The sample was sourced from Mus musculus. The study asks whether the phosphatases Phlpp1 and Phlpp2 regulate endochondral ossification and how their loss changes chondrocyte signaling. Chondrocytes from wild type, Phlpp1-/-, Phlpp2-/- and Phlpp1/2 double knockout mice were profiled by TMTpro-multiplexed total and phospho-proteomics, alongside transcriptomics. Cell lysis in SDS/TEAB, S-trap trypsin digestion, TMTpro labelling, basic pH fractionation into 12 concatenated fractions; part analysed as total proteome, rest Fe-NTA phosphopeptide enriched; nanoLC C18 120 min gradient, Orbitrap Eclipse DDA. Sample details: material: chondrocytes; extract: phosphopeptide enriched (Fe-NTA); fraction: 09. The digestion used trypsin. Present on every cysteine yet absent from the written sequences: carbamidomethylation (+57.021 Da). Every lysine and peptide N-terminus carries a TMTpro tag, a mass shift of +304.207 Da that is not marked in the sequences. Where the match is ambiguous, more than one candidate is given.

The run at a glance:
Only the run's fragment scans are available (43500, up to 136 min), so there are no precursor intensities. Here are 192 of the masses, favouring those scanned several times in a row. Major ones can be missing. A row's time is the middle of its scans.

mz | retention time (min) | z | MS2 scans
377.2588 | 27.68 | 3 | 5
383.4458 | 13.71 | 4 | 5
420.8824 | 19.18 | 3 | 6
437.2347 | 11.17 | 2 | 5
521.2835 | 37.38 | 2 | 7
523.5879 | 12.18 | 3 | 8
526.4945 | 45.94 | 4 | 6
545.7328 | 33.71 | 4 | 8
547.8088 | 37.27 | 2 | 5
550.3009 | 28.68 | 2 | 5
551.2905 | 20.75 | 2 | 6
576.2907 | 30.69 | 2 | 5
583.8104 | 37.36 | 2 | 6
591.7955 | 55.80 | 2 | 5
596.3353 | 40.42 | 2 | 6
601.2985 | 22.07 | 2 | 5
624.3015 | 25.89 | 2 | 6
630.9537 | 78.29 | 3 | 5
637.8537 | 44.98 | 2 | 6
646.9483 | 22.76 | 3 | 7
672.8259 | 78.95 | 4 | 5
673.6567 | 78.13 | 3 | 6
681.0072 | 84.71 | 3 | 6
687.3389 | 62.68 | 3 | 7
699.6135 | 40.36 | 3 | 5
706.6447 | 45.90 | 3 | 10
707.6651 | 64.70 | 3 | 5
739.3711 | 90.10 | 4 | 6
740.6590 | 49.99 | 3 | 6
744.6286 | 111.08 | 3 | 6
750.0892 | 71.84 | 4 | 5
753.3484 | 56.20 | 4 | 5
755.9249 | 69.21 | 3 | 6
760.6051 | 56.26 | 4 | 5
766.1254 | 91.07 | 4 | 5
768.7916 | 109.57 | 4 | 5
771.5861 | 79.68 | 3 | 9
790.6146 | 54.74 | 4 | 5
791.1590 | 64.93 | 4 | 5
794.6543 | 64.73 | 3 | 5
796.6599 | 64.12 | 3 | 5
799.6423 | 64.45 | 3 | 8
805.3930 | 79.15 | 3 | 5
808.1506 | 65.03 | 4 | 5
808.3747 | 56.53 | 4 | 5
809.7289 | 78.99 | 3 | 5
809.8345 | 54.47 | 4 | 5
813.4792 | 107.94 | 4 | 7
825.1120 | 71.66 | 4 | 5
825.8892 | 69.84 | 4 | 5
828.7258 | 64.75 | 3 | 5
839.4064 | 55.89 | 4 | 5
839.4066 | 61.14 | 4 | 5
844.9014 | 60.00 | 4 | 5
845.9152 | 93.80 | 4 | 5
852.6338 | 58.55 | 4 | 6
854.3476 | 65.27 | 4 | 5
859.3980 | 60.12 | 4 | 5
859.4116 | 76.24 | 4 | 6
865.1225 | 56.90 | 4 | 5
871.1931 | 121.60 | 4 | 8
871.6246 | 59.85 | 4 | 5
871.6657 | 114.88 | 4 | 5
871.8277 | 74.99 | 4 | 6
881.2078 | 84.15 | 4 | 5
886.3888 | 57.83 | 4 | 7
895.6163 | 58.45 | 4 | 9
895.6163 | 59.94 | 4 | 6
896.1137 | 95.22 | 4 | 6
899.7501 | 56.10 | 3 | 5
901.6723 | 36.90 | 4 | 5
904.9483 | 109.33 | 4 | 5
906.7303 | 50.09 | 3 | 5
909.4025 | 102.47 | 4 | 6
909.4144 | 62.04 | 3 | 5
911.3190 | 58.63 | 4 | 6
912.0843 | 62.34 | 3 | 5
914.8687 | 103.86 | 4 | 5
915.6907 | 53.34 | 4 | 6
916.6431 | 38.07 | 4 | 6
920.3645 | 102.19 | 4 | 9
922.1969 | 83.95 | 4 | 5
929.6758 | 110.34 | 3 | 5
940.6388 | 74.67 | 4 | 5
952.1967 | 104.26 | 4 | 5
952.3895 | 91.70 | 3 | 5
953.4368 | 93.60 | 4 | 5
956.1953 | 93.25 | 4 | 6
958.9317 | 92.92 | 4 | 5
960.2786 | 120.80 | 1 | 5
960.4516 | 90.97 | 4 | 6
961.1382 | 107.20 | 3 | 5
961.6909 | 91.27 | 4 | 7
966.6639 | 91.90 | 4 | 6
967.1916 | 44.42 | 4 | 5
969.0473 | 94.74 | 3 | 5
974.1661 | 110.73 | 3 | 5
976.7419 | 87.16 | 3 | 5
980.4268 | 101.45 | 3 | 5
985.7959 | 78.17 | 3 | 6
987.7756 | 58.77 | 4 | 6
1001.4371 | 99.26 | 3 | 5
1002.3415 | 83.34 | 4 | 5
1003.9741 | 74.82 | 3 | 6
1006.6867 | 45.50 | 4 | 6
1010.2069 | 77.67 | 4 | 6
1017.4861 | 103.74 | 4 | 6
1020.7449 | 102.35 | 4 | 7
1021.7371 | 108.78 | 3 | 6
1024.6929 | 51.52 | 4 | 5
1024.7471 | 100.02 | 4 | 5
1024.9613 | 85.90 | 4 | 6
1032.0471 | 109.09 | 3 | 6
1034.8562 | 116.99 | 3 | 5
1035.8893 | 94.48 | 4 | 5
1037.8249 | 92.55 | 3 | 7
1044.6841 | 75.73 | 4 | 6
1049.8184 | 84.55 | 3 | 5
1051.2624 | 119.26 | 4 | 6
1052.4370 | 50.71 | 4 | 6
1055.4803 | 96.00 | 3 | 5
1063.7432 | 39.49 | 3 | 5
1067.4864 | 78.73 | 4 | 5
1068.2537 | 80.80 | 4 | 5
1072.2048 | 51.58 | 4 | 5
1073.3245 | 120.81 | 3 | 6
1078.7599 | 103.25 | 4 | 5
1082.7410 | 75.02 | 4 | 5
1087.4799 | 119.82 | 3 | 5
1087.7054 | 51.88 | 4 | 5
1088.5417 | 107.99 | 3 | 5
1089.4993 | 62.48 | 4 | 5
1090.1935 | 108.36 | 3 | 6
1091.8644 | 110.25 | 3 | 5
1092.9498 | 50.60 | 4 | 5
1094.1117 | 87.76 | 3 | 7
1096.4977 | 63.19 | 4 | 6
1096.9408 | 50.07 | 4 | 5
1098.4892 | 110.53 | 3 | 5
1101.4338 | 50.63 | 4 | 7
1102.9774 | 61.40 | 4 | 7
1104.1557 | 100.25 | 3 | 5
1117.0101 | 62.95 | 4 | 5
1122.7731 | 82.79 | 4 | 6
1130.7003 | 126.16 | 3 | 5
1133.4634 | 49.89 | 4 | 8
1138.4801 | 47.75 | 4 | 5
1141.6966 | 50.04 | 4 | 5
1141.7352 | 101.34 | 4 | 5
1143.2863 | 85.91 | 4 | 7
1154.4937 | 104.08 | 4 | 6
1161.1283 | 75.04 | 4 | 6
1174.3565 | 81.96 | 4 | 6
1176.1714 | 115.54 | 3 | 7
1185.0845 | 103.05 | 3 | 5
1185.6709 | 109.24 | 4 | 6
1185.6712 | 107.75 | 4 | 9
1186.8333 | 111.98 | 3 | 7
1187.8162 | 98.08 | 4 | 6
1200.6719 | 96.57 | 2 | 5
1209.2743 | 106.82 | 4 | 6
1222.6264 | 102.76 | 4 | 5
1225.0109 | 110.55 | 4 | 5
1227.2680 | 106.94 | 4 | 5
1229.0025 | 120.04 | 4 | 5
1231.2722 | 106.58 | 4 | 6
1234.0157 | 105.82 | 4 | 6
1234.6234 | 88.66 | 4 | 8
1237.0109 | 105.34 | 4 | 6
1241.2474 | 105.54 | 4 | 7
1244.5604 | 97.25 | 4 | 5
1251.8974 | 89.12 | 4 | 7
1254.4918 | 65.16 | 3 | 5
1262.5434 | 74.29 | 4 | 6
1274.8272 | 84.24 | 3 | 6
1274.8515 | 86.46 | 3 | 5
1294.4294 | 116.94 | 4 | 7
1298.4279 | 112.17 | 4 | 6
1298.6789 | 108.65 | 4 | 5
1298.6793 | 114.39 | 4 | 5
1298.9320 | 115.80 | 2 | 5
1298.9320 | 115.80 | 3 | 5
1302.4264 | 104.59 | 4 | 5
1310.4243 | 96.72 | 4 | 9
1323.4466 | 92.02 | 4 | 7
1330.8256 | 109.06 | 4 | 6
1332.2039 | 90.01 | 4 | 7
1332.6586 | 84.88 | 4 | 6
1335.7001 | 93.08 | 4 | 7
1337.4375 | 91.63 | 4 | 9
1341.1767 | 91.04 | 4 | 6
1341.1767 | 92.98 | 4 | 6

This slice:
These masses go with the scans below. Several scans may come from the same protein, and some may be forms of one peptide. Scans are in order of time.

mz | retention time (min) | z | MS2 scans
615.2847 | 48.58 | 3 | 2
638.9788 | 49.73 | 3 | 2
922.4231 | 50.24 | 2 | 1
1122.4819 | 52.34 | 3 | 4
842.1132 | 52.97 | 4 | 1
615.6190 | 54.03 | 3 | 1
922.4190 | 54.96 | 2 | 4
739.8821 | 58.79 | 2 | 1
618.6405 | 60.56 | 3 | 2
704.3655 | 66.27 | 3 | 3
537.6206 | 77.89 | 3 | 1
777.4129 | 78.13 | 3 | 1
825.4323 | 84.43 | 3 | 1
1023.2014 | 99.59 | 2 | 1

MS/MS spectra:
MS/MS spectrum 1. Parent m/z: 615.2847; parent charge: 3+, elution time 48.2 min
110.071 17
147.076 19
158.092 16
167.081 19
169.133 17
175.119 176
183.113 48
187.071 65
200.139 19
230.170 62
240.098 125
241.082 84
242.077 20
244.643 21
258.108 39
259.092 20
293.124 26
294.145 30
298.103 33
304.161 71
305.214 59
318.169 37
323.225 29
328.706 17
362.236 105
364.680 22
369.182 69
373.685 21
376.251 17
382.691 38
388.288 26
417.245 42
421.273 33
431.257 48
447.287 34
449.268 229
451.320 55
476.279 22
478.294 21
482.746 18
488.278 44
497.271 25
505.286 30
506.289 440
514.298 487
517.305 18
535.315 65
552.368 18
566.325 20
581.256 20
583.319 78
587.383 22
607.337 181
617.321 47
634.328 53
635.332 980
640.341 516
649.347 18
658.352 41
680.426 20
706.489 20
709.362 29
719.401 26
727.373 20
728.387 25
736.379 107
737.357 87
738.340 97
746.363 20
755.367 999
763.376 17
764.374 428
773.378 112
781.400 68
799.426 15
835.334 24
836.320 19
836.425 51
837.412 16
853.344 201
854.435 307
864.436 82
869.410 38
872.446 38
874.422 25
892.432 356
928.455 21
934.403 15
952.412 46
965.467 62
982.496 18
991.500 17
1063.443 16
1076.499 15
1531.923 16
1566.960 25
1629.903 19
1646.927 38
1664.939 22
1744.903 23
Candidate: GSGEEQVN(+0.98)GS(+79.97)PLER
Confidence: 90%
Source protein: Zinc finger transcription factor Trps1 (Trps1, Q925H1)
Ion assignments:
m/z 175.119: y1 +R
m/z 304.161: y2 +E
m/z 417.245: y3 +L
m/z 514.298: y4 +P
m/z 853.344: y7 +N(+0.98)GS(+79.97)
m/z 952.412: y8 +V
m/z 362.236: b1 +G
m/z 449.268: b2 +S
m/z 506.289: b3 +G
m/z 635.332: b4 +E
m/z 764.374: b5 +E
m/z 892.432: b6 +Q
m/z 991.500: b7 +V
m/z 158.092: y1-NH3
m/z 497.271: y4-NH3
m/z 583.319: y5-H3PO4
m/z 640.341: y6-H3PO4
m/z 755.367: y7-H3PO4
m/z 835.334: y7-H2O
m/z 836.320: y7-NH3
m/z 854.435: y8-H3PO4
m/z 934.403: y8-H2O
m/z 982.496: y9-H3PO4
m/z 1063.443: y9-NH3
m/z 431.257: b2-H2O
m/z 488.278: b3-H2O
m/z 617.321: b4-H2O
m/z 746.363: b5-H2O
m/z 874.422: b6-H2O
m/z 421.273: a2
m/z 478.294: a3
m/z 607.337: a4
m/z 736.379: a5
m/z 864.436: a6
m/z 187.071: internal GE
m/z 240.098: internal EQ-H2O
m/z 241.082: internal EE-H2O
m/z 258.108: internal EQ
m/z 259.092: internal EE
m/z 305.214: whole tag

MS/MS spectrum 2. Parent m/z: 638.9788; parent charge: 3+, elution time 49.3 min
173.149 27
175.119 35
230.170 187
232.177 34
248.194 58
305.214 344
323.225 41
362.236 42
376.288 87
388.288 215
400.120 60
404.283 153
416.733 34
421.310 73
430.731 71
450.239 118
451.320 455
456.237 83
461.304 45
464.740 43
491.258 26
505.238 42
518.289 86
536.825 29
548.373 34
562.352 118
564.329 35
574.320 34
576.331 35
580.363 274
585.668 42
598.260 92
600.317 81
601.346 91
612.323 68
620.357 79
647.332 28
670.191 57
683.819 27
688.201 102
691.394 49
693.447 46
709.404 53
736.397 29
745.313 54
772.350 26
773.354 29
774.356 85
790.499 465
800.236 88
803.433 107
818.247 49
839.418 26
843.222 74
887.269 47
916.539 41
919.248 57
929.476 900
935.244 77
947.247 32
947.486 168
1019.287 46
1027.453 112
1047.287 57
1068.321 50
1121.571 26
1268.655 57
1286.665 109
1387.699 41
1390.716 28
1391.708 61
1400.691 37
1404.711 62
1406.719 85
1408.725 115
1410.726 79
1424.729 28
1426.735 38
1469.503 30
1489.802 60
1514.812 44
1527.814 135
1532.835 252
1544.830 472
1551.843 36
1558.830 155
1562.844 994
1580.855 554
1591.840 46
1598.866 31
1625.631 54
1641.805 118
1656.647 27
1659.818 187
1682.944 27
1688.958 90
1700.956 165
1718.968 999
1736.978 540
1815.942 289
Candidate: GSS(+79.97)ERGS(+79.97)PIEK
Confidence: 60%
Alternatives: GS(+79.97)SERGS(+79.97)PIEK - 40%
Same sequence; the site is what is uncertain.
Source protein: Zinc finger transcription factor Trps1 (Trps1, Q925H1)
Ion assignments (first sequence):
m/z 451.320: y1 +K
m/z 580.363: y2 +E
m/z 693.447: y3 +I
m/z 790.499: y4 +P
m/z 362.236: b1 +G
m/z 745.313: b4 +SS(+79.97)E
m/z 562.352: y2-H2O
m/z 916.539: y6-H3PO4
m/z 536.825: y7-H3PO4++
m/z 601.346: y8-H3PO4++
m/z 518.289: b3-H3PO4
m/z 598.260: b3-H2O
m/z 647.332: b4-H3PO4
m/z 803.433: b5-H3PO4
m/z 430.731: b6-H3PO4++
m/z 1027.453: b7-H3PO4
m/z 683.819: b10-H3PO4++
m/z 305.214: whole tag

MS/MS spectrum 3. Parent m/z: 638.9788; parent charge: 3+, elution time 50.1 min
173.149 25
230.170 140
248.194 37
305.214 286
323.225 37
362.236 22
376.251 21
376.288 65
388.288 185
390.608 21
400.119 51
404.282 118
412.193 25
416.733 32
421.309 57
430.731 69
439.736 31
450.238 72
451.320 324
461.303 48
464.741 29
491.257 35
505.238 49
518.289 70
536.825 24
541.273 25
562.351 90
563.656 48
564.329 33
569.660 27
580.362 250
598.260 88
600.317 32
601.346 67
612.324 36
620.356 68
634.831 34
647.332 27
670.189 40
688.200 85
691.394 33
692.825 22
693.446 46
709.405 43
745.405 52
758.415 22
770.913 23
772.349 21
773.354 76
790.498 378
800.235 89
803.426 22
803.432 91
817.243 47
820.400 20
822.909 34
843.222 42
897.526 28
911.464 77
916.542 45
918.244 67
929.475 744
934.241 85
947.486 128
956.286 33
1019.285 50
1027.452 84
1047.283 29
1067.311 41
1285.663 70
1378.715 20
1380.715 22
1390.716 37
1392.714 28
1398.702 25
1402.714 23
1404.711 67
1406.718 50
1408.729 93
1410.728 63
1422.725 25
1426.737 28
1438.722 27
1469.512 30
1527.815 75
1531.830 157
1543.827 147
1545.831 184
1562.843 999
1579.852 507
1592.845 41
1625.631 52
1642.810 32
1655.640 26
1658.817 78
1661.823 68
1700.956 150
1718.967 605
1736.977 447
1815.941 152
Candidate: GSS(+79.97)ERGS(+79.97)PIEK
Confidence: 55%
Alternatives: GS(+79.97)SERGS(+79.97)PIEK - 40%
Same sequence; the site is what is uncertain.
Source protein: Zinc finger transcription factor Trps1 (Trps1, Q925H1)
Ion assignments (first sequence):
m/z 451.320: y1 +K
m/z 580.362: y2 +E
m/z 693.446: y3 +I
m/z 790.498: y4 +P
m/z 362.236: b1 +G
m/z 562.351: y2-H2O
m/z 916.542: y6-H3PO4
m/z 536.825: y7-H3PO4++
m/z 601.346: y8-H3PO4++
m/z 518.289: b3-H3PO4
m/z 598.260: b3-H2O
m/z 647.332: b4-H3PO4
m/z 803.432: b5-H3PO4
m/z 430.731: b6-H3PO4++
m/z 1027.452: b7-H3PO4
m/z 305.214: whole tag

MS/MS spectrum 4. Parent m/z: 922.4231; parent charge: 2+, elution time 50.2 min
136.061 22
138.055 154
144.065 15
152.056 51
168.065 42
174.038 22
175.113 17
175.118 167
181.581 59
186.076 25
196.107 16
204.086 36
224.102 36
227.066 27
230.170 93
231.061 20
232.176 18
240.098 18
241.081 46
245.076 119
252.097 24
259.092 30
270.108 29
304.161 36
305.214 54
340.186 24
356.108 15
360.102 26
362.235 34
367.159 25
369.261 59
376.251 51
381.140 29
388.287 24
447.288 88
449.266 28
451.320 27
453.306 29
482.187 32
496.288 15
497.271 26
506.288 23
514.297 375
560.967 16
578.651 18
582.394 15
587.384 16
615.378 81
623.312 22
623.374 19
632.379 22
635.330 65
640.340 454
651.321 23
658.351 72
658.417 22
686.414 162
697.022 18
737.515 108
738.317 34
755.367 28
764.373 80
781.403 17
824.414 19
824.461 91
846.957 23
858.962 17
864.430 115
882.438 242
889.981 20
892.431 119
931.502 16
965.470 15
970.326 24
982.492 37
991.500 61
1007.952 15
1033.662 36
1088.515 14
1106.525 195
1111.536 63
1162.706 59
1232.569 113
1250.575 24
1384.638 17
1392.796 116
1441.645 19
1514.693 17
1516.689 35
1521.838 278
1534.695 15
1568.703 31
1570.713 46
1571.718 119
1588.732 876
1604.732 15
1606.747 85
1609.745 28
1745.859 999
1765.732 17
Same neutral mass as scan 1, at another charge, but 2 min later. The peaks in common include scan 1's b3, b4, b5, b6, b7, y1, y2 and y4.
Candidate: GSGEEQVN(+0.98)GS(+79.97)PLER
Confidence: 90%
Source protein: Zinc finger transcription factor Trps1 (Trps1, Q925H1)
Ion assignments:
m/z 175.118: y1 +R
m/z 304.161: y2 +E
m/z 514.297: y4 +PL
m/z 738.317: y6 +GS(+79.97)
m/z 362.235: b1 +G
m/z 449.266: b2 +S
m/z 506.288: b3 +G
m/z 635.330: b4 +E
m/z 764.373: b5 +E
m/z 892.431: b6 +Q
m/z 991.500: b7 +V
m/z 1106.525: b8 +N(+0.98)
m/z 496.288: y4-H2O
m/z 497.271: y4-NH3
m/z 640.340: y6-H3PO4
m/z 755.367: y7-H3PO4
m/z 982.492: y9-H3PO4
m/z 1111.536: y10-H3PO4
m/z 1384.638: y13-H3PO4
m/z 1088.515: b8-H2O
m/z 1232.569: b10-H3PO4
m/z 340.186: internal PLE
m/z 305.214: whole tag

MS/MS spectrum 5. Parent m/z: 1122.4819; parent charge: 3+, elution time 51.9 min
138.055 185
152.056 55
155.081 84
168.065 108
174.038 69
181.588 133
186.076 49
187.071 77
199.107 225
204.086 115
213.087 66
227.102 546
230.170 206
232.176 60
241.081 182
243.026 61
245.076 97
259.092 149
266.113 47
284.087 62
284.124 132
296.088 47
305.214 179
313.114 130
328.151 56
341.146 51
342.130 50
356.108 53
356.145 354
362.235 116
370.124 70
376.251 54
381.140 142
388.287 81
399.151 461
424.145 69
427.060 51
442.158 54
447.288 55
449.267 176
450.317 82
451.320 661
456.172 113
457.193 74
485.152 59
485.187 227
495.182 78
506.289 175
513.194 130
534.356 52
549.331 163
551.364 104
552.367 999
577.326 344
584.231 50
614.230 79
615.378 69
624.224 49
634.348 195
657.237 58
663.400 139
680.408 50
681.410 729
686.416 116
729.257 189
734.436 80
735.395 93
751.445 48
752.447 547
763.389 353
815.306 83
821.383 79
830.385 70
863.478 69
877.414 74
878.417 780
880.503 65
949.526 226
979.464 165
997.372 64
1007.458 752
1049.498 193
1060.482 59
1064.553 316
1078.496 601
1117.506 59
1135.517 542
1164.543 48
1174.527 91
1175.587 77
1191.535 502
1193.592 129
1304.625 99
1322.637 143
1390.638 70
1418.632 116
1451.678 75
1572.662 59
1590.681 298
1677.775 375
Candidate: GSGAGEDEAGGPEGDPEEEEDS(+79.97)QAETK
Confidence: 99%
Source protein: Transforming acidic coiled-coil-containing protein 1 (Tacc1, Q6Y685)
Ion assignments:
m/z 451.320: y1 +K
m/z 552.367: y2 +T
m/z 681.410: y3 +E
m/z 752.447: y4 +A
m/z 880.503: y5 +Q
m/z 362.235: b1 +G
m/z 449.267: b2 +S
m/z 506.289: b3 +G
m/z 577.326: b4 +A
m/z 634.348: b5 +G
m/z 763.389: b6 +E
m/z 878.417: b7 +D
m/z 1007.458: b8 +E
m/z 1078.496: b9 +A
m/z 1135.517: b10 +G
m/z 1418.632: b13 +GPE
m/z 1590.681: b15 +GD
m/z 534.356: y2-H2O
m/z 663.400: y3-H2O
m/z 734.436: y4-H2O
m/z 863.478: y5-NH3
m/z 949.526: y6-H3PO4
m/z 1064.553: y7-H3PO4
m/z 1193.592: y8-H3PO4
m/z 1322.637: y9-H3PO4
m/z 1451.678: y10-H3PO4
m/z 1677.775: y12-H3PO4
m/z 1060.482: b9-H2O
m/z 1117.506: b10-H2O
m/z 1174.527: b11-H2O
m/z 1572.662: b15-H2O
m/z 549.331: a4
m/z 735.395: a6
m/z 979.464: a8
m/z 1390.638: a13
m/z 155.081: internal GP
m/z 187.071: internal GE
m/z 199.107: internal PE-CO
m/z 213.087: internal DP
m/z 227.102: internal PE
m/z 241.081: internal EE-H2O
m/z 245.076: internal ED
m/z 259.092: internal EE
m/z 266.113: internal GPE-H2O
m/z 284.124: internal GPE
m/z 341.146: internal GGPE
m/z 342.130: internal DPE
m/z 356.145: internal PEE
m/z 399.151: internal PEGD
m/z 485.187: internal PEEE
m/z 614.230: internal PEEEE
m/z 729.257: internal PEEEED
m/z 305.214: whole tag

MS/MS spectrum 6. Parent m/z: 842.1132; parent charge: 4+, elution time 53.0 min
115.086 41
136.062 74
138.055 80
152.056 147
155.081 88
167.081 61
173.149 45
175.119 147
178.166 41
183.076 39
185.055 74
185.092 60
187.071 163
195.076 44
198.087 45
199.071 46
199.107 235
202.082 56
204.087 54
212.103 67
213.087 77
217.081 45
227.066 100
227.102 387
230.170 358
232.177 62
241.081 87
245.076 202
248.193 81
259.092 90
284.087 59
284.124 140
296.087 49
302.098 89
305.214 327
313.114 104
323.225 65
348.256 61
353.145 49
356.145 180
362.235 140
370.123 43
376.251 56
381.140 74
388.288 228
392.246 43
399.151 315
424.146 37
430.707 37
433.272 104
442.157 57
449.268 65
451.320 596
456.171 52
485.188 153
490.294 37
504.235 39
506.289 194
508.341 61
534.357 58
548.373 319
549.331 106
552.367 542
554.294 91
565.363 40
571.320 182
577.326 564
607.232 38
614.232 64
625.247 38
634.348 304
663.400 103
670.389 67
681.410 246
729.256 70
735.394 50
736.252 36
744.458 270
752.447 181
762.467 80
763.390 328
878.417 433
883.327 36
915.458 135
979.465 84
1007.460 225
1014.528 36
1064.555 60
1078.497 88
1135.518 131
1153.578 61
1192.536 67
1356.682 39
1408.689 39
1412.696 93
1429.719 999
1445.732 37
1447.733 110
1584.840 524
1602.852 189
The same neutral mass as scan 5, in a different charge state. Recurring here: scan 5's b7, b8, b9, b10, y1, y2, y3 and y4.
Candidate: GSGAGEDEAGGPEGDPEEEEDS(+79.97)QAETK
Confidence: 99%
Source protein: Transforming acidic coiled-coil-containing protein 1 (Tacc1, Q6Y685)
Ion assignments:
m/z 451.320: y1 +K
m/z 552.367: y2 +T
m/z 681.410: y3 +E
m/z 752.447: y4 +A
m/z 362.235: b1 +G
m/z 449.268: b2 +S
m/z 506.289: b3 +G
m/z 577.326: b4 +A
m/z 634.348: b5 +G
m/z 763.390: b6 +E
m/z 878.417: b7 +D
m/z 1007.460: b8 +E
m/z 1078.497: b9 +A
m/z 1135.518: b10 +G
m/z 1192.536: b11 +G
m/z 534.357: y2-H2O
m/z 663.400: y3-H2O
m/z 1064.555: y7-H3PO4
m/z 549.331: a4
m/z 735.394: a6
m/z 979.465: a8
m/z 212.103: internal GGP
m/z 284.087: internal GED-H2O
m/z 284.124: internal GPE
m/z 302.098: internal GED
m/z 356.145: internal PEE
m/z 399.151: internal PEGD
m/z 485.188: internal PEEE
m/z 614.232: internal PEEEE
m/z 625.247: internal PEGDPE
m/z 729.256: internal PEEEED
m/z 305.214: whole tag

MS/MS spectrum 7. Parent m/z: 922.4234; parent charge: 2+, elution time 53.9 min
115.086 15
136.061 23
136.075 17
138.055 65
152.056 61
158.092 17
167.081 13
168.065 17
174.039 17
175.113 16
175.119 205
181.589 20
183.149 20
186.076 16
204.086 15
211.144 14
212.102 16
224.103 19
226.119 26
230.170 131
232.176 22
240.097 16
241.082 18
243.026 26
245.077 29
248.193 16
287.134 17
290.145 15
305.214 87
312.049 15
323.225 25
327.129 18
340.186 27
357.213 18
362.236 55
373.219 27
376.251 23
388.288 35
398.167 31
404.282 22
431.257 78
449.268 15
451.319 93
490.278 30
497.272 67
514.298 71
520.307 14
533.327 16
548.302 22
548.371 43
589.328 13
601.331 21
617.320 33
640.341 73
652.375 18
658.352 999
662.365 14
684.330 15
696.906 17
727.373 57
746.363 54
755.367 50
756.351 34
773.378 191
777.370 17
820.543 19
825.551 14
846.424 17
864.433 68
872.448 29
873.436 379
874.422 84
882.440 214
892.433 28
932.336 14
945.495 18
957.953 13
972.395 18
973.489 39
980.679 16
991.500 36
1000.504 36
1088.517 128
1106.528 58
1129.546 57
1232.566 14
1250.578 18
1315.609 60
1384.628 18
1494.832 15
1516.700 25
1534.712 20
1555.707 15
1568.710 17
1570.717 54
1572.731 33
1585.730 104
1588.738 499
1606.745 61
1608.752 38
Same neutral mass as scan 1, at another charge, but 6 min later. A modification may sit on another residue here, which would move the fragments between the two sites. Shared peaks include that scan's b1, y1 and y4.
Candidate: GS(+79.97)GEEQVN(+0.98)GSPLER
Confidence: 90%
Source protein: Zinc finger transcription factor Trps1 (Trps1, Q925H1)
Ion assignments:
m/z 175.119: y1 +R
m/z 514.298: y4 +PLE
m/z 601.331: y5 +S
m/z 658.352: y6 +G
m/z 773.378: y7 +N(+0.98)
m/z 872.448: y8 +V
m/z 1000.504: y9 +Q
m/z 1129.546: y10 +E
m/z 1315.609: y12 +GE
m/z 362.236: b1 +G
m/z 972.395: b6
m/z 158.092: y1-NH3
m/z 287.134: y2-NH3
m/z 497.272: y4-NH3
m/z 640.341: y6-H2O
m/z 755.367: y7-H2O
m/z 756.351: y7-NH3
m/z 1384.628: y13-H3PO4
m/z 431.257: b2-H3PO4
m/z 617.320: b4-H3PO4
m/z 746.363: b5-H3PO4
m/z 874.422: b6-H3PO4
m/z 973.489: b7-H3PO4
m/z 1088.517: b8-H3PO4
m/z 1232.566: b10-H3PO4
m/z 873.436: prec-H3PO4++
m/z 183.149: internal PL-CO
m/z 211.144: internal PL
m/z 340.186: internal PLE
m/z 305.214: whole tag

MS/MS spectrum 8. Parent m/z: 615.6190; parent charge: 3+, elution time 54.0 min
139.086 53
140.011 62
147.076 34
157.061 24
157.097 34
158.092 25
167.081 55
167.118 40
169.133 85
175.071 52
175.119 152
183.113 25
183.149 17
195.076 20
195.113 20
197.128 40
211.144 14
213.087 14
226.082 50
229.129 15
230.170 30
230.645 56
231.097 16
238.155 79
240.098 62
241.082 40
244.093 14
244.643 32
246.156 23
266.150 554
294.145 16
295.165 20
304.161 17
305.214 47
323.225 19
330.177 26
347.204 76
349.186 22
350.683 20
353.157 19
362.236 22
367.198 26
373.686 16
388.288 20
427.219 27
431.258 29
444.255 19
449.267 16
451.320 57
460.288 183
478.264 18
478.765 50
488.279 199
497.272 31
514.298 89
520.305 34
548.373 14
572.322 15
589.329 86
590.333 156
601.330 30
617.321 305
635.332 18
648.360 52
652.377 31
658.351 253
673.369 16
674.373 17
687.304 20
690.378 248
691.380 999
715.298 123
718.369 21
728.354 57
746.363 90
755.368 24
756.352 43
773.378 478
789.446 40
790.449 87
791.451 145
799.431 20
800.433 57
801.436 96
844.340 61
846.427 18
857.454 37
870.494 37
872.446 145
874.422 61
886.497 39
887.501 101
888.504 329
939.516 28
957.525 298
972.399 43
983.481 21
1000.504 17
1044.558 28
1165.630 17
Candidate: GS(+79.97)GEEQVN(+0.98)GSPLER at M+1
Confidence: 90%
Source protein: Zinc finger transcription factor Trps1 (Trps1, Q925H1)
Ion assignments:
m/z 175.119: y1 +R
m/z 304.161: y2 +E
m/z 514.298: y4 +PL
m/z 601.330: y5 +S
m/z 658.351: y6 +G
m/z 773.378: y7 +N(+0.98)
m/z 872.446: y8 +V
m/z 1000.504: y9 +Q
m/z 362.236: b1 +G
m/z 715.298: b4 +S(+79.97)GE
m/z 844.340: b5 +E
m/z 972.399: b6 +Q
m/z 158.092: y1-NH3
m/z 497.272: y4-NH3
m/z 755.368: y7-H2O
m/z 756.352: y7-NH3
m/z 983.481: y9-NH3
m/z 431.258: b2-H3PO4
m/z 488.279: b3-H3PO4
m/z 617.321: b4-H3PO4
m/z 746.363: b5-H3PO4
m/z 874.422: b6-H3PO4
m/z 687.304: a4
m/z 427.219: internal SPLE
m/z 305.214: whole tag

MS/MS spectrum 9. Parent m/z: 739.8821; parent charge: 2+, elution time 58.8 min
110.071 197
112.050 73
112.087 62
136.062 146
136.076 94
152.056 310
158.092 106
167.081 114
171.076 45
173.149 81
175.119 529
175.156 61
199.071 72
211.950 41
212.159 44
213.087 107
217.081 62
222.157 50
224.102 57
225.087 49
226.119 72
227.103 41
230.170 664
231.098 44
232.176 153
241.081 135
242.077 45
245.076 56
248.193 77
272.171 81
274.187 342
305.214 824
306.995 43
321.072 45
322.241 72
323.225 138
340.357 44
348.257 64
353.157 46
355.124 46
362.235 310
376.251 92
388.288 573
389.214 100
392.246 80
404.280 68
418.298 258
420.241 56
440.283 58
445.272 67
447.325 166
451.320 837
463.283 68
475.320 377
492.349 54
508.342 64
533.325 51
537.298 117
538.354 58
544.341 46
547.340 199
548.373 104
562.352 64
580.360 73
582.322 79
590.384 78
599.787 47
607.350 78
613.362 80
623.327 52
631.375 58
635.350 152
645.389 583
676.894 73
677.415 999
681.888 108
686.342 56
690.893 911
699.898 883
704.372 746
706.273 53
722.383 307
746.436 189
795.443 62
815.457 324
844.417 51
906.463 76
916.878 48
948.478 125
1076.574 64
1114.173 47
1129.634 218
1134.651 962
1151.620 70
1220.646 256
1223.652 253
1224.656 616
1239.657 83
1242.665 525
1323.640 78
Candidate: GLCS(+79.97)PEK
Confidence: 99%
Source protein: Zinc finger transcription factor Trps1 (Trps1, Q925H1)
Ion assignments:
m/z 451.320: y1 +K
m/z 580.360: y2 +E
m/z 677.415: y3 +P
m/z 844.417: y4 +S(+79.97)
m/z 362.235: b1 +G
m/z 475.320: b2 +L
m/z 635.350: b3 +C
m/z 562.352: y2-H2O
m/z 746.436: y4-H3PO4
m/z 906.463: y5-H3PO4
m/z 704.372: b4-H3PO4
m/z 447.325: a2
m/z 607.350: a3
m/z 690.893: prec-H3PO4++
m/z 305.214: whole tag

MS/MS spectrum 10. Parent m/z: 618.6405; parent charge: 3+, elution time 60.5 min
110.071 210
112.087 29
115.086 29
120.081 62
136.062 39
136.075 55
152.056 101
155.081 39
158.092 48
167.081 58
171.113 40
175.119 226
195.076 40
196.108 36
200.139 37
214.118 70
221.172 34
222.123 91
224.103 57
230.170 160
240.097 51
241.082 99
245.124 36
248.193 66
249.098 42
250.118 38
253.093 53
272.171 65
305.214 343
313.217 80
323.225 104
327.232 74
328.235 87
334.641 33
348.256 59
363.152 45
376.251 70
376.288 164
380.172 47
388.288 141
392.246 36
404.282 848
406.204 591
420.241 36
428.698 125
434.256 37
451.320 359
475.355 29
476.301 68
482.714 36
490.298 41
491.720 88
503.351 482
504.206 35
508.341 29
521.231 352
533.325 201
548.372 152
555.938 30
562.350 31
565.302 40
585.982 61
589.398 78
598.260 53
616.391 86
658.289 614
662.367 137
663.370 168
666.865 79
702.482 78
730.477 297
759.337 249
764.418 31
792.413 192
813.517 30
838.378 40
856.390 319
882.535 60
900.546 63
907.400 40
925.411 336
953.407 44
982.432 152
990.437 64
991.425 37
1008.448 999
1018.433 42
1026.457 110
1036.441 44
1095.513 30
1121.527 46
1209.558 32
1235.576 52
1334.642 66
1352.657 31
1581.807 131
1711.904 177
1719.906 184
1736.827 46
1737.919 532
Candidate: VVNITS(+79.97)PTHDGSSR
Confidence: 95%
Source protein: ETS-related transcription factor Elf-2 (Elf2, Q9JHC9)
Ion assignments:
m/z 175.119: y1 +R
m/z 406.204: y4 +GSS
m/z 521.231: y5 +D
m/z 658.289: y6 +H
m/z 759.337: y7 +T
m/z 380.172: y7++
m/z 856.390: y8 +P
m/z 428.698: y8++
m/z 404.282: b1 +V
m/z 503.351: b2 +V
m/z 730.477: b4 +NI
m/z 158.092: y1-NH3
m/z 245.124: y2-NH3
m/z 504.206: y5-NH3
m/z 838.378: y8-H2O
m/z 925.411: y9-H3PO4
m/z 1026.457: y10-H3PO4
m/z 1352.657: y13-H3PO4
m/z 813.517: b5-H2O
m/z 900.546: b6-H3PO4
m/z 1581.807: b13-H3PO4
m/z 376.288: a1
m/z 475.355: a2
m/z 589.398: a3
m/z 702.482: a4
m/z 585.982: prec-H3PO4+++
m/z 214.118: internal VN
m/z 253.093: internal HD
m/z 110.071: imm H
m/z 112.087: imm R-NH3
m/z 305.214: whole tag

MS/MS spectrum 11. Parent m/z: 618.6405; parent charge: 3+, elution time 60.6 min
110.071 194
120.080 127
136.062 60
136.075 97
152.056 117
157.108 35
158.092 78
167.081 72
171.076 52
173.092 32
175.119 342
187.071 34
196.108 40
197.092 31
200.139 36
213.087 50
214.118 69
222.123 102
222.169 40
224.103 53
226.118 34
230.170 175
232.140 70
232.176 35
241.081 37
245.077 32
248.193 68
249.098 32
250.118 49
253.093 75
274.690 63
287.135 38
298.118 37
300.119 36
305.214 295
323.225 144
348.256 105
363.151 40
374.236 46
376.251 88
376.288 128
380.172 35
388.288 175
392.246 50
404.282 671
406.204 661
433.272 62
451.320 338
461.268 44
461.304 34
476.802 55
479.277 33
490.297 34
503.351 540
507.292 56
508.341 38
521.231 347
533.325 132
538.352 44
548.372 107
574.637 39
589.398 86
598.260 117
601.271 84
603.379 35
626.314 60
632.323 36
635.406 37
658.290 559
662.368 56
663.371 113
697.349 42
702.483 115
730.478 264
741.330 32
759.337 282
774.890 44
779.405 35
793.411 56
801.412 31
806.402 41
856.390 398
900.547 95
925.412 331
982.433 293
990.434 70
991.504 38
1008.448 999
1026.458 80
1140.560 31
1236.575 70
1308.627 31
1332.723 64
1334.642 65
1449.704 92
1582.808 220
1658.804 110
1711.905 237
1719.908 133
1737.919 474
The same precursor as scan 10 and at about the same time. The peaks in common include that scan's b4, y1, y4, y5, y6, y7, y7++ and y8.
Candidate: VVNITS(+79.97)PTHDGSSR
Confidence: 98%
Source protein: ETS-related transcription factor Elf-2 (Elf2, Q9JHC9)
Ion assignments:
m/z 175.119: y1 +R
m/z 406.204: y4 +GSS
m/z 521.231: y5 +D
m/z 658.290: y6 +H
m/z 759.337: y7 +T
m/z 380.172: y7++
m/z 856.390: y8 +P
m/z 404.282: b1 +V
m/z 503.351: b2 +V
m/z 730.478: b4 +NI
m/z 157.108: y1-H2O
m/z 158.092: y1-NH3
m/z 741.330: y7-H2O
m/z 925.412: y9-H3PO4
m/z 1026.458: y10-H3PO4
m/z 900.547: b6-H3PO4
m/z 376.288: a1
m/z 589.398: a3
m/z 702.483: a4
m/z 214.118: internal VN
m/z 253.093: internal HD
m/z 110.071: imm H
m/z 305.214: whole tag

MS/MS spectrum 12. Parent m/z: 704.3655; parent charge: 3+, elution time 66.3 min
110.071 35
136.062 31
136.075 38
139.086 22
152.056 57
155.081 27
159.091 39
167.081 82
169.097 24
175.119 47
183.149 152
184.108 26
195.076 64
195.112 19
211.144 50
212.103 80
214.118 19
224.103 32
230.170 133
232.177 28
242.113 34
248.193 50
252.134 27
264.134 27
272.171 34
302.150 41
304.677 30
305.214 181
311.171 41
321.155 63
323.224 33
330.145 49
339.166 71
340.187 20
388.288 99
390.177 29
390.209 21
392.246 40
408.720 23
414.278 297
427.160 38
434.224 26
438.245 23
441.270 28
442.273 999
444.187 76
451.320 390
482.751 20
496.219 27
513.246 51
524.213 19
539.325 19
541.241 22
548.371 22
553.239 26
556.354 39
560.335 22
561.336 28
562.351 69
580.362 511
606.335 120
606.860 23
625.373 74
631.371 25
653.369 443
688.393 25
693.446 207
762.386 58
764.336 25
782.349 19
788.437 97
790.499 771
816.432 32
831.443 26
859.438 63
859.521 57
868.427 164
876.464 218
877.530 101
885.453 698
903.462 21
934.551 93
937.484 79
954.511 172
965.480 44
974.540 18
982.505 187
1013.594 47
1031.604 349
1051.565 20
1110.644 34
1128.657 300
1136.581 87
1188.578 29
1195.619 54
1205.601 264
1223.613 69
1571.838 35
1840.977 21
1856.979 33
Candidate: HPNYS(+79.97)PPGSPIEK
Confidence: 99%
Source protein: Zinc finger transcription factor Trps1 (Trps1, Q925H1)
Ion assignments:
m/z 451.320: y1 +K
m/z 580.362: y2 +E
m/z 693.446: y3 +I
m/z 790.499: y4 +P
m/z 877.530: y5 +S
m/z 934.551: y6 +G
m/z 1031.604: y7 +P
m/z 1128.657: y8 +P
m/z 442.273: b1 +H
m/z 539.325: b2 +P
m/z 653.369: b3 +N
m/z 816.432: b4 +Y
m/z 408.720: b4++
m/z 562.351: y2-H2O
m/z 859.521: y5-H2O
m/z 1013.594: y7-H2O
m/z 1110.644: y8-H2O
m/z 1571.838: y12-H3PO4
m/z 885.453: b5-H3PO4
m/z 982.505: b6-H3PO4
m/z 1136.581: b8-H3PO4
m/z 1223.613: b9-H3PO4
m/z 414.278: a1
m/z 625.373: a3
m/z 788.437: a4
m/z 155.081: internal PG
m/z 183.149: internal PI-CO
m/z 184.108: internal PN-CO
m/z 195.112: internal PP
m/z 211.144: internal PI
m/z 212.103: internal PN
m/z 224.103: internal PGS-H2O
m/z 242.113: internal PGS
m/z 252.134: internal PPG
m/z 339.166: internal PPGS
m/z 340.187: internal PIE
m/z 110.071: imm H
m/z 136.075: imm Y
m/z 305.214: whole tag

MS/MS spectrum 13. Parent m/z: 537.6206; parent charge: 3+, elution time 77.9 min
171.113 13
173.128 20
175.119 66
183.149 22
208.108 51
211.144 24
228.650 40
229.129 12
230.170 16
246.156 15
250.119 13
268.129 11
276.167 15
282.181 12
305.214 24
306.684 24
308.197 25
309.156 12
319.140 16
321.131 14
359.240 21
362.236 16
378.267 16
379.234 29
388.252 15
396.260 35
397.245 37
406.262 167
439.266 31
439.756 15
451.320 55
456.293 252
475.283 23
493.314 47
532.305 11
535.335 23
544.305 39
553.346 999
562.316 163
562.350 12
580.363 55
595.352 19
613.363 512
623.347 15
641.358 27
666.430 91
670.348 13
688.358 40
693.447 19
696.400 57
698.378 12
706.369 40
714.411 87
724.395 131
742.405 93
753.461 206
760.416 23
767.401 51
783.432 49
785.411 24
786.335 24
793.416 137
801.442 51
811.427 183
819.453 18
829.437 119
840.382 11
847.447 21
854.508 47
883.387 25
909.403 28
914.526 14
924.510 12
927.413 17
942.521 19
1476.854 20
Candidate: TSS(+79.97)PTSLPPLAR
Confidence: 80%
Alternatives: TS(+79.97)SPTSLPPLAR - 20%
Same sequence; the site is what is uncertain.
Source protein: Eukaryotic translation initiation factor 4 gamma 3 (Eif4g3, Q80XI3)
Ion assignments (first sequence):
m/z 175.119: y1 +R
m/z 246.156: y2 +A
m/z 359.240: y3 +L
m/z 456.293: y4 +P
m/z 228.650: y4++
m/z 553.346: y5 +P
m/z 666.430: y6 +L
m/z 753.461: y7 +S
m/z 854.508: y8 +T
m/z 406.262: b1 +T
m/z 229.129: y2-NH3
m/z 439.266: y4-NH3
m/z 475.283: b2-H2O
m/z 562.316: b3-H3PO4
m/z 760.416: b5-H3PO4
m/z 840.382: b5-H2O
m/z 847.447: b6-H3PO4
m/z 927.413: b6-H2O
m/z 378.267: a1
m/z 183.149: internal LP-CO
m/z 211.144: internal LP
m/z 282.181: internal PLA
m/z 308.197: internal LPP
m/z 379.234: internal PPLA
m/z 305.214: whole tag

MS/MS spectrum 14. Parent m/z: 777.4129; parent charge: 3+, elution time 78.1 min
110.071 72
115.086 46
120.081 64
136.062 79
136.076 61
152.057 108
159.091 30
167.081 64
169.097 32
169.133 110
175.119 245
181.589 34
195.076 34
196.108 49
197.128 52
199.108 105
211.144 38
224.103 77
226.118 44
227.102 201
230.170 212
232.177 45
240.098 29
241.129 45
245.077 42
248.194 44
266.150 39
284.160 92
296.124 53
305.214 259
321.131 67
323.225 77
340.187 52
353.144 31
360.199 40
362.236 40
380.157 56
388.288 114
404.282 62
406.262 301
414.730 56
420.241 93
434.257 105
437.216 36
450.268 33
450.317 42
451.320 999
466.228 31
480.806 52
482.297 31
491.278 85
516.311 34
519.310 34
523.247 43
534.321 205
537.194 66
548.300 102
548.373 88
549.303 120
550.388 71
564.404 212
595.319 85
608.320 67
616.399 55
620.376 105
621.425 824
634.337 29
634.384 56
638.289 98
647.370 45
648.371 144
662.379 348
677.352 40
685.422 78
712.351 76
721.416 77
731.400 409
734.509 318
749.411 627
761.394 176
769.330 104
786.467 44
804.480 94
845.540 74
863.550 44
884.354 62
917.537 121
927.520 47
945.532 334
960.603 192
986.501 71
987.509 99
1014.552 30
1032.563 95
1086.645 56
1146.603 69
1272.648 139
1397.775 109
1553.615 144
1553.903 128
Candidate: TQQSPVSNGS(+79.97)PELGIK
Confidence: 99%
Source protein: ETS-related transcription factor Elf-2 (Elf2, Q9JHC9)
Ion assignments:
m/z 451.320: y1 +K
m/z 564.404: y2 +I
m/z 621.425: y3 +G
m/z 734.509: y4 +L
m/z 863.550: y5 +E
m/z 960.603: y6 +P
m/z 480.806: y6++
m/z 406.262: b1 +T
m/z 534.321: b2 +Q
m/z 662.379: b3 +Q
m/z 749.411: b4 +S
m/z 945.532: b6 +PV
m/z 1032.563: b7 +S
m/z 1146.603: b8 +N
m/z 845.540: y5-H2O
m/z 1086.645: y8-H3PO4
m/z 516.311: b2-H2O
m/z 731.400: b4-H2O
m/z 927.520: b6-H2O
m/z 1014.552: b7-H2O
m/z 1272.648: b10-H3PO4
m/z 634.384: a3
m/z 721.416: a4
m/z 917.537: a6
m/z 169.133: internal PV-CO
m/z 197.128: internal PV
m/z 199.108: internal PE-CO
m/z 227.102: internal PE
m/z 266.150: internal SPV-H2O
m/z 284.160: internal SPV
m/z 340.187: internal PEL
m/z 305.214: whole tag

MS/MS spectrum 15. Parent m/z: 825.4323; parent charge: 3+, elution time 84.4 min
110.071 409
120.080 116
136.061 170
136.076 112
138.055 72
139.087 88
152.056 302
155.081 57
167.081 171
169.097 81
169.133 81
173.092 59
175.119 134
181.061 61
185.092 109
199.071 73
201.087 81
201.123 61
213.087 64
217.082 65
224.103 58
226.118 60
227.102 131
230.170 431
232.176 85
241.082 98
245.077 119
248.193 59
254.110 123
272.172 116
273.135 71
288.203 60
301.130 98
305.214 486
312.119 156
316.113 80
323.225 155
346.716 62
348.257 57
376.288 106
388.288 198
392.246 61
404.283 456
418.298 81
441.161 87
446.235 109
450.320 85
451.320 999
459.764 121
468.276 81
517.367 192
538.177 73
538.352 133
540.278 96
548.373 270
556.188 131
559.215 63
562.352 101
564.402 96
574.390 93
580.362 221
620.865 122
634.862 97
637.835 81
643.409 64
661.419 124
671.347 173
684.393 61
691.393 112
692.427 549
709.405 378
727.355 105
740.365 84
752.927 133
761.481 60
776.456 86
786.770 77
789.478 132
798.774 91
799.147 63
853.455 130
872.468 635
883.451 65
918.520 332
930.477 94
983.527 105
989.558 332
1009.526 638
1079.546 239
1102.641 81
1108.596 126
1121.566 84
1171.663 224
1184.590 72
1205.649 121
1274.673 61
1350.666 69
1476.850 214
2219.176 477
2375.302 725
Candidate: VLGSQEALS(+79.97)PVHYEEK
Confidence: 99%
Source protein: Amine oxidase [flavin-containing] A (Maoa, Q64133)
Ion assignments:
m/z 451.320: y1 +K
m/z 580.362: y2 +E
m/z 709.405: y3 +E
m/z 872.468: y4 +Y
m/z 1009.526: y5 +H
m/z 1108.596: y6 +V
m/z 1205.649: y7 +P
m/z 404.283: b1 +V
m/z 517.367: b2 +L
m/z 574.390: b3 +G
m/z 661.419: b4 +S
m/z 789.478: b5 +Q
m/z 918.520: b6 +E
m/z 989.558: b7 +A
m/z 1102.641: b8 +L
m/z 883.451: b13++
m/z 562.352: y2-H2O
m/z 691.393: y3-H2O
m/z 1274.673: y8-H3PO4
m/z 637.835: y8-H3PO4++
m/z 930.477: y14-H3PO4++
m/z 643.409: b4-H2O
m/z 1171.663: b9-H3PO4
m/z 752.927: b12-H3PO4++
m/z 376.288: a1
m/z 761.481: a5
m/z 559.215: internal HYEE
m/z 110.071: imm H
m/z 136.076: imm Y
m/z 305.214: whole tag

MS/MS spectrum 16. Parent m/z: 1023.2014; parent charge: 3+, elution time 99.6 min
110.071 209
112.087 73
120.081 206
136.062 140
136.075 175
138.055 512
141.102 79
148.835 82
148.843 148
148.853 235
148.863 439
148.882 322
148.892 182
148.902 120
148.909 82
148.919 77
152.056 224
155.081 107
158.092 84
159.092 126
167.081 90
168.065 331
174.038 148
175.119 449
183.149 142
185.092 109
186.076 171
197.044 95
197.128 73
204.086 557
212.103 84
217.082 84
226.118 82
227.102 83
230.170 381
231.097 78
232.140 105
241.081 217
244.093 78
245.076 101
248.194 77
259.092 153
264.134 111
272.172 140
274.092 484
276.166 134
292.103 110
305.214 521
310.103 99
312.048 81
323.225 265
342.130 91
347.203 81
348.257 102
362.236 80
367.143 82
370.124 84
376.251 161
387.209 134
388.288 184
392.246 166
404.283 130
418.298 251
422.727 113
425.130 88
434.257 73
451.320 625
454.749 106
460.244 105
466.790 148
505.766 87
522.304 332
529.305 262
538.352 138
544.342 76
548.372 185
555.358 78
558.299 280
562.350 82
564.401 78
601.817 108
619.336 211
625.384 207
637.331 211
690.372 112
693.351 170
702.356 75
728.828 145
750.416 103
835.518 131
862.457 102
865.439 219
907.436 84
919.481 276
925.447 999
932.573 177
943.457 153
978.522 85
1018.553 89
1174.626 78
Candidate: SHPPANFFGSGPILQNS(+79.97)PPLSSK
Confidence: 80%
Alternatives: SHPPANFFGS(+79.97)GPILQNSPPLSSK - 10%
Same sequence; the site is what is uncertain.
Source protein: Transforming acidic coiled-coil-containing protein 1 (Tacc1, Q6Y685)
Ion assignments (first sequence):
m/z 451.320: y1 +K
m/z 538.352: y2 +S
m/z 625.384: y3 +S
m/z 835.518: y5 +PL
m/z 932.573: y6 +P
m/z 466.790: y6++
m/z 392.246: b1 +S
m/z 529.305: b2 +H
m/z 454.749: b6++
m/z 601.817: b8++ +FF
m/z 702.356: b11++ +GSG
m/z 693.351: b11-H2O++
m/z 919.481: b15-NH3++
m/z 110.071: imm H
m/z 120.081: imm F
m/z 305.214: whole tag

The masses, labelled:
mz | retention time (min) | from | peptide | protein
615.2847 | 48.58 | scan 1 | GSGEEQVN(+0.98)GS(+79.97)PLER | Trps1
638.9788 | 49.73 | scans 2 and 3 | GSS(+79.97)ERGS(+79.97)PIEK (site uncertain) | Trps1
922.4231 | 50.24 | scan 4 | GSGEEQVN(+0.98)GS(+79.97)PLER | Trps1
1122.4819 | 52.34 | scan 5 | GSGAGEDEAGGPEGDPEEEEDS(+79.97)QAETK | Tacc1
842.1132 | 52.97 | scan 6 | GSGAGEDEAGGPEGDPEEEEDS(+79.97)QAETK | Tacc1
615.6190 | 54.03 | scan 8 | GS(+79.97)GEEQVN(+0.98)GSPLER at M+1 | Trps1
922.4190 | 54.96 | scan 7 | GS(+79.97)GEEQVN(+0.98)GSPLER | Trps1
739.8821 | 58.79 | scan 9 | GLCS(+79.97)PEK | Trps1
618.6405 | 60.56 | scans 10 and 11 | VVNITS(+79.97)PTHDGSSR | Elf2
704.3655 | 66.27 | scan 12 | HPNYS(+79.97)PPGSPIEK | Trps1
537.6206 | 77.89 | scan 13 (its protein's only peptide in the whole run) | TSS(+79.97)PTSLPPLAR (site uncertain) | Eif4g3 (rests on one peptide)
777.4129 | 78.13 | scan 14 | TQQSPVSNGS(+79.97)PELGIK | Elf2
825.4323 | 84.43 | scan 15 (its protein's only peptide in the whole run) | VLGSQEALS(+79.97)PVHYEEK | Maoa (rests on one peptide)
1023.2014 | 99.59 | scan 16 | SHPPANFFGSGPILQNS(+79.97)PPLSSK (site uncertain) | Tacc1

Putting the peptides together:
- Scans 1, 2, 3, 4, 7, 8, 9 and 12: 4 peptides of Zinc finger transcription factor Trps1 (Trps1, Q925H1). These scans cover residues 570-576, 969-982, 1060-1070 and 1077-1089 of its 1281 residues.
- Scans 5, 6 and 16: 2 peptides of Transforming acidic coiled-coil-containing protein 1 (Tacc1, Q6Y685). These scans cover residues 24-50 and 385-407 of its 774 residues.
- Scans 10, 11 and 14: 2 peptides of ETS-related transcription factor Elf-2 (Elf2, Q9JHC9). These scans cover residues 182-197 and 358-371 of its 593 residues.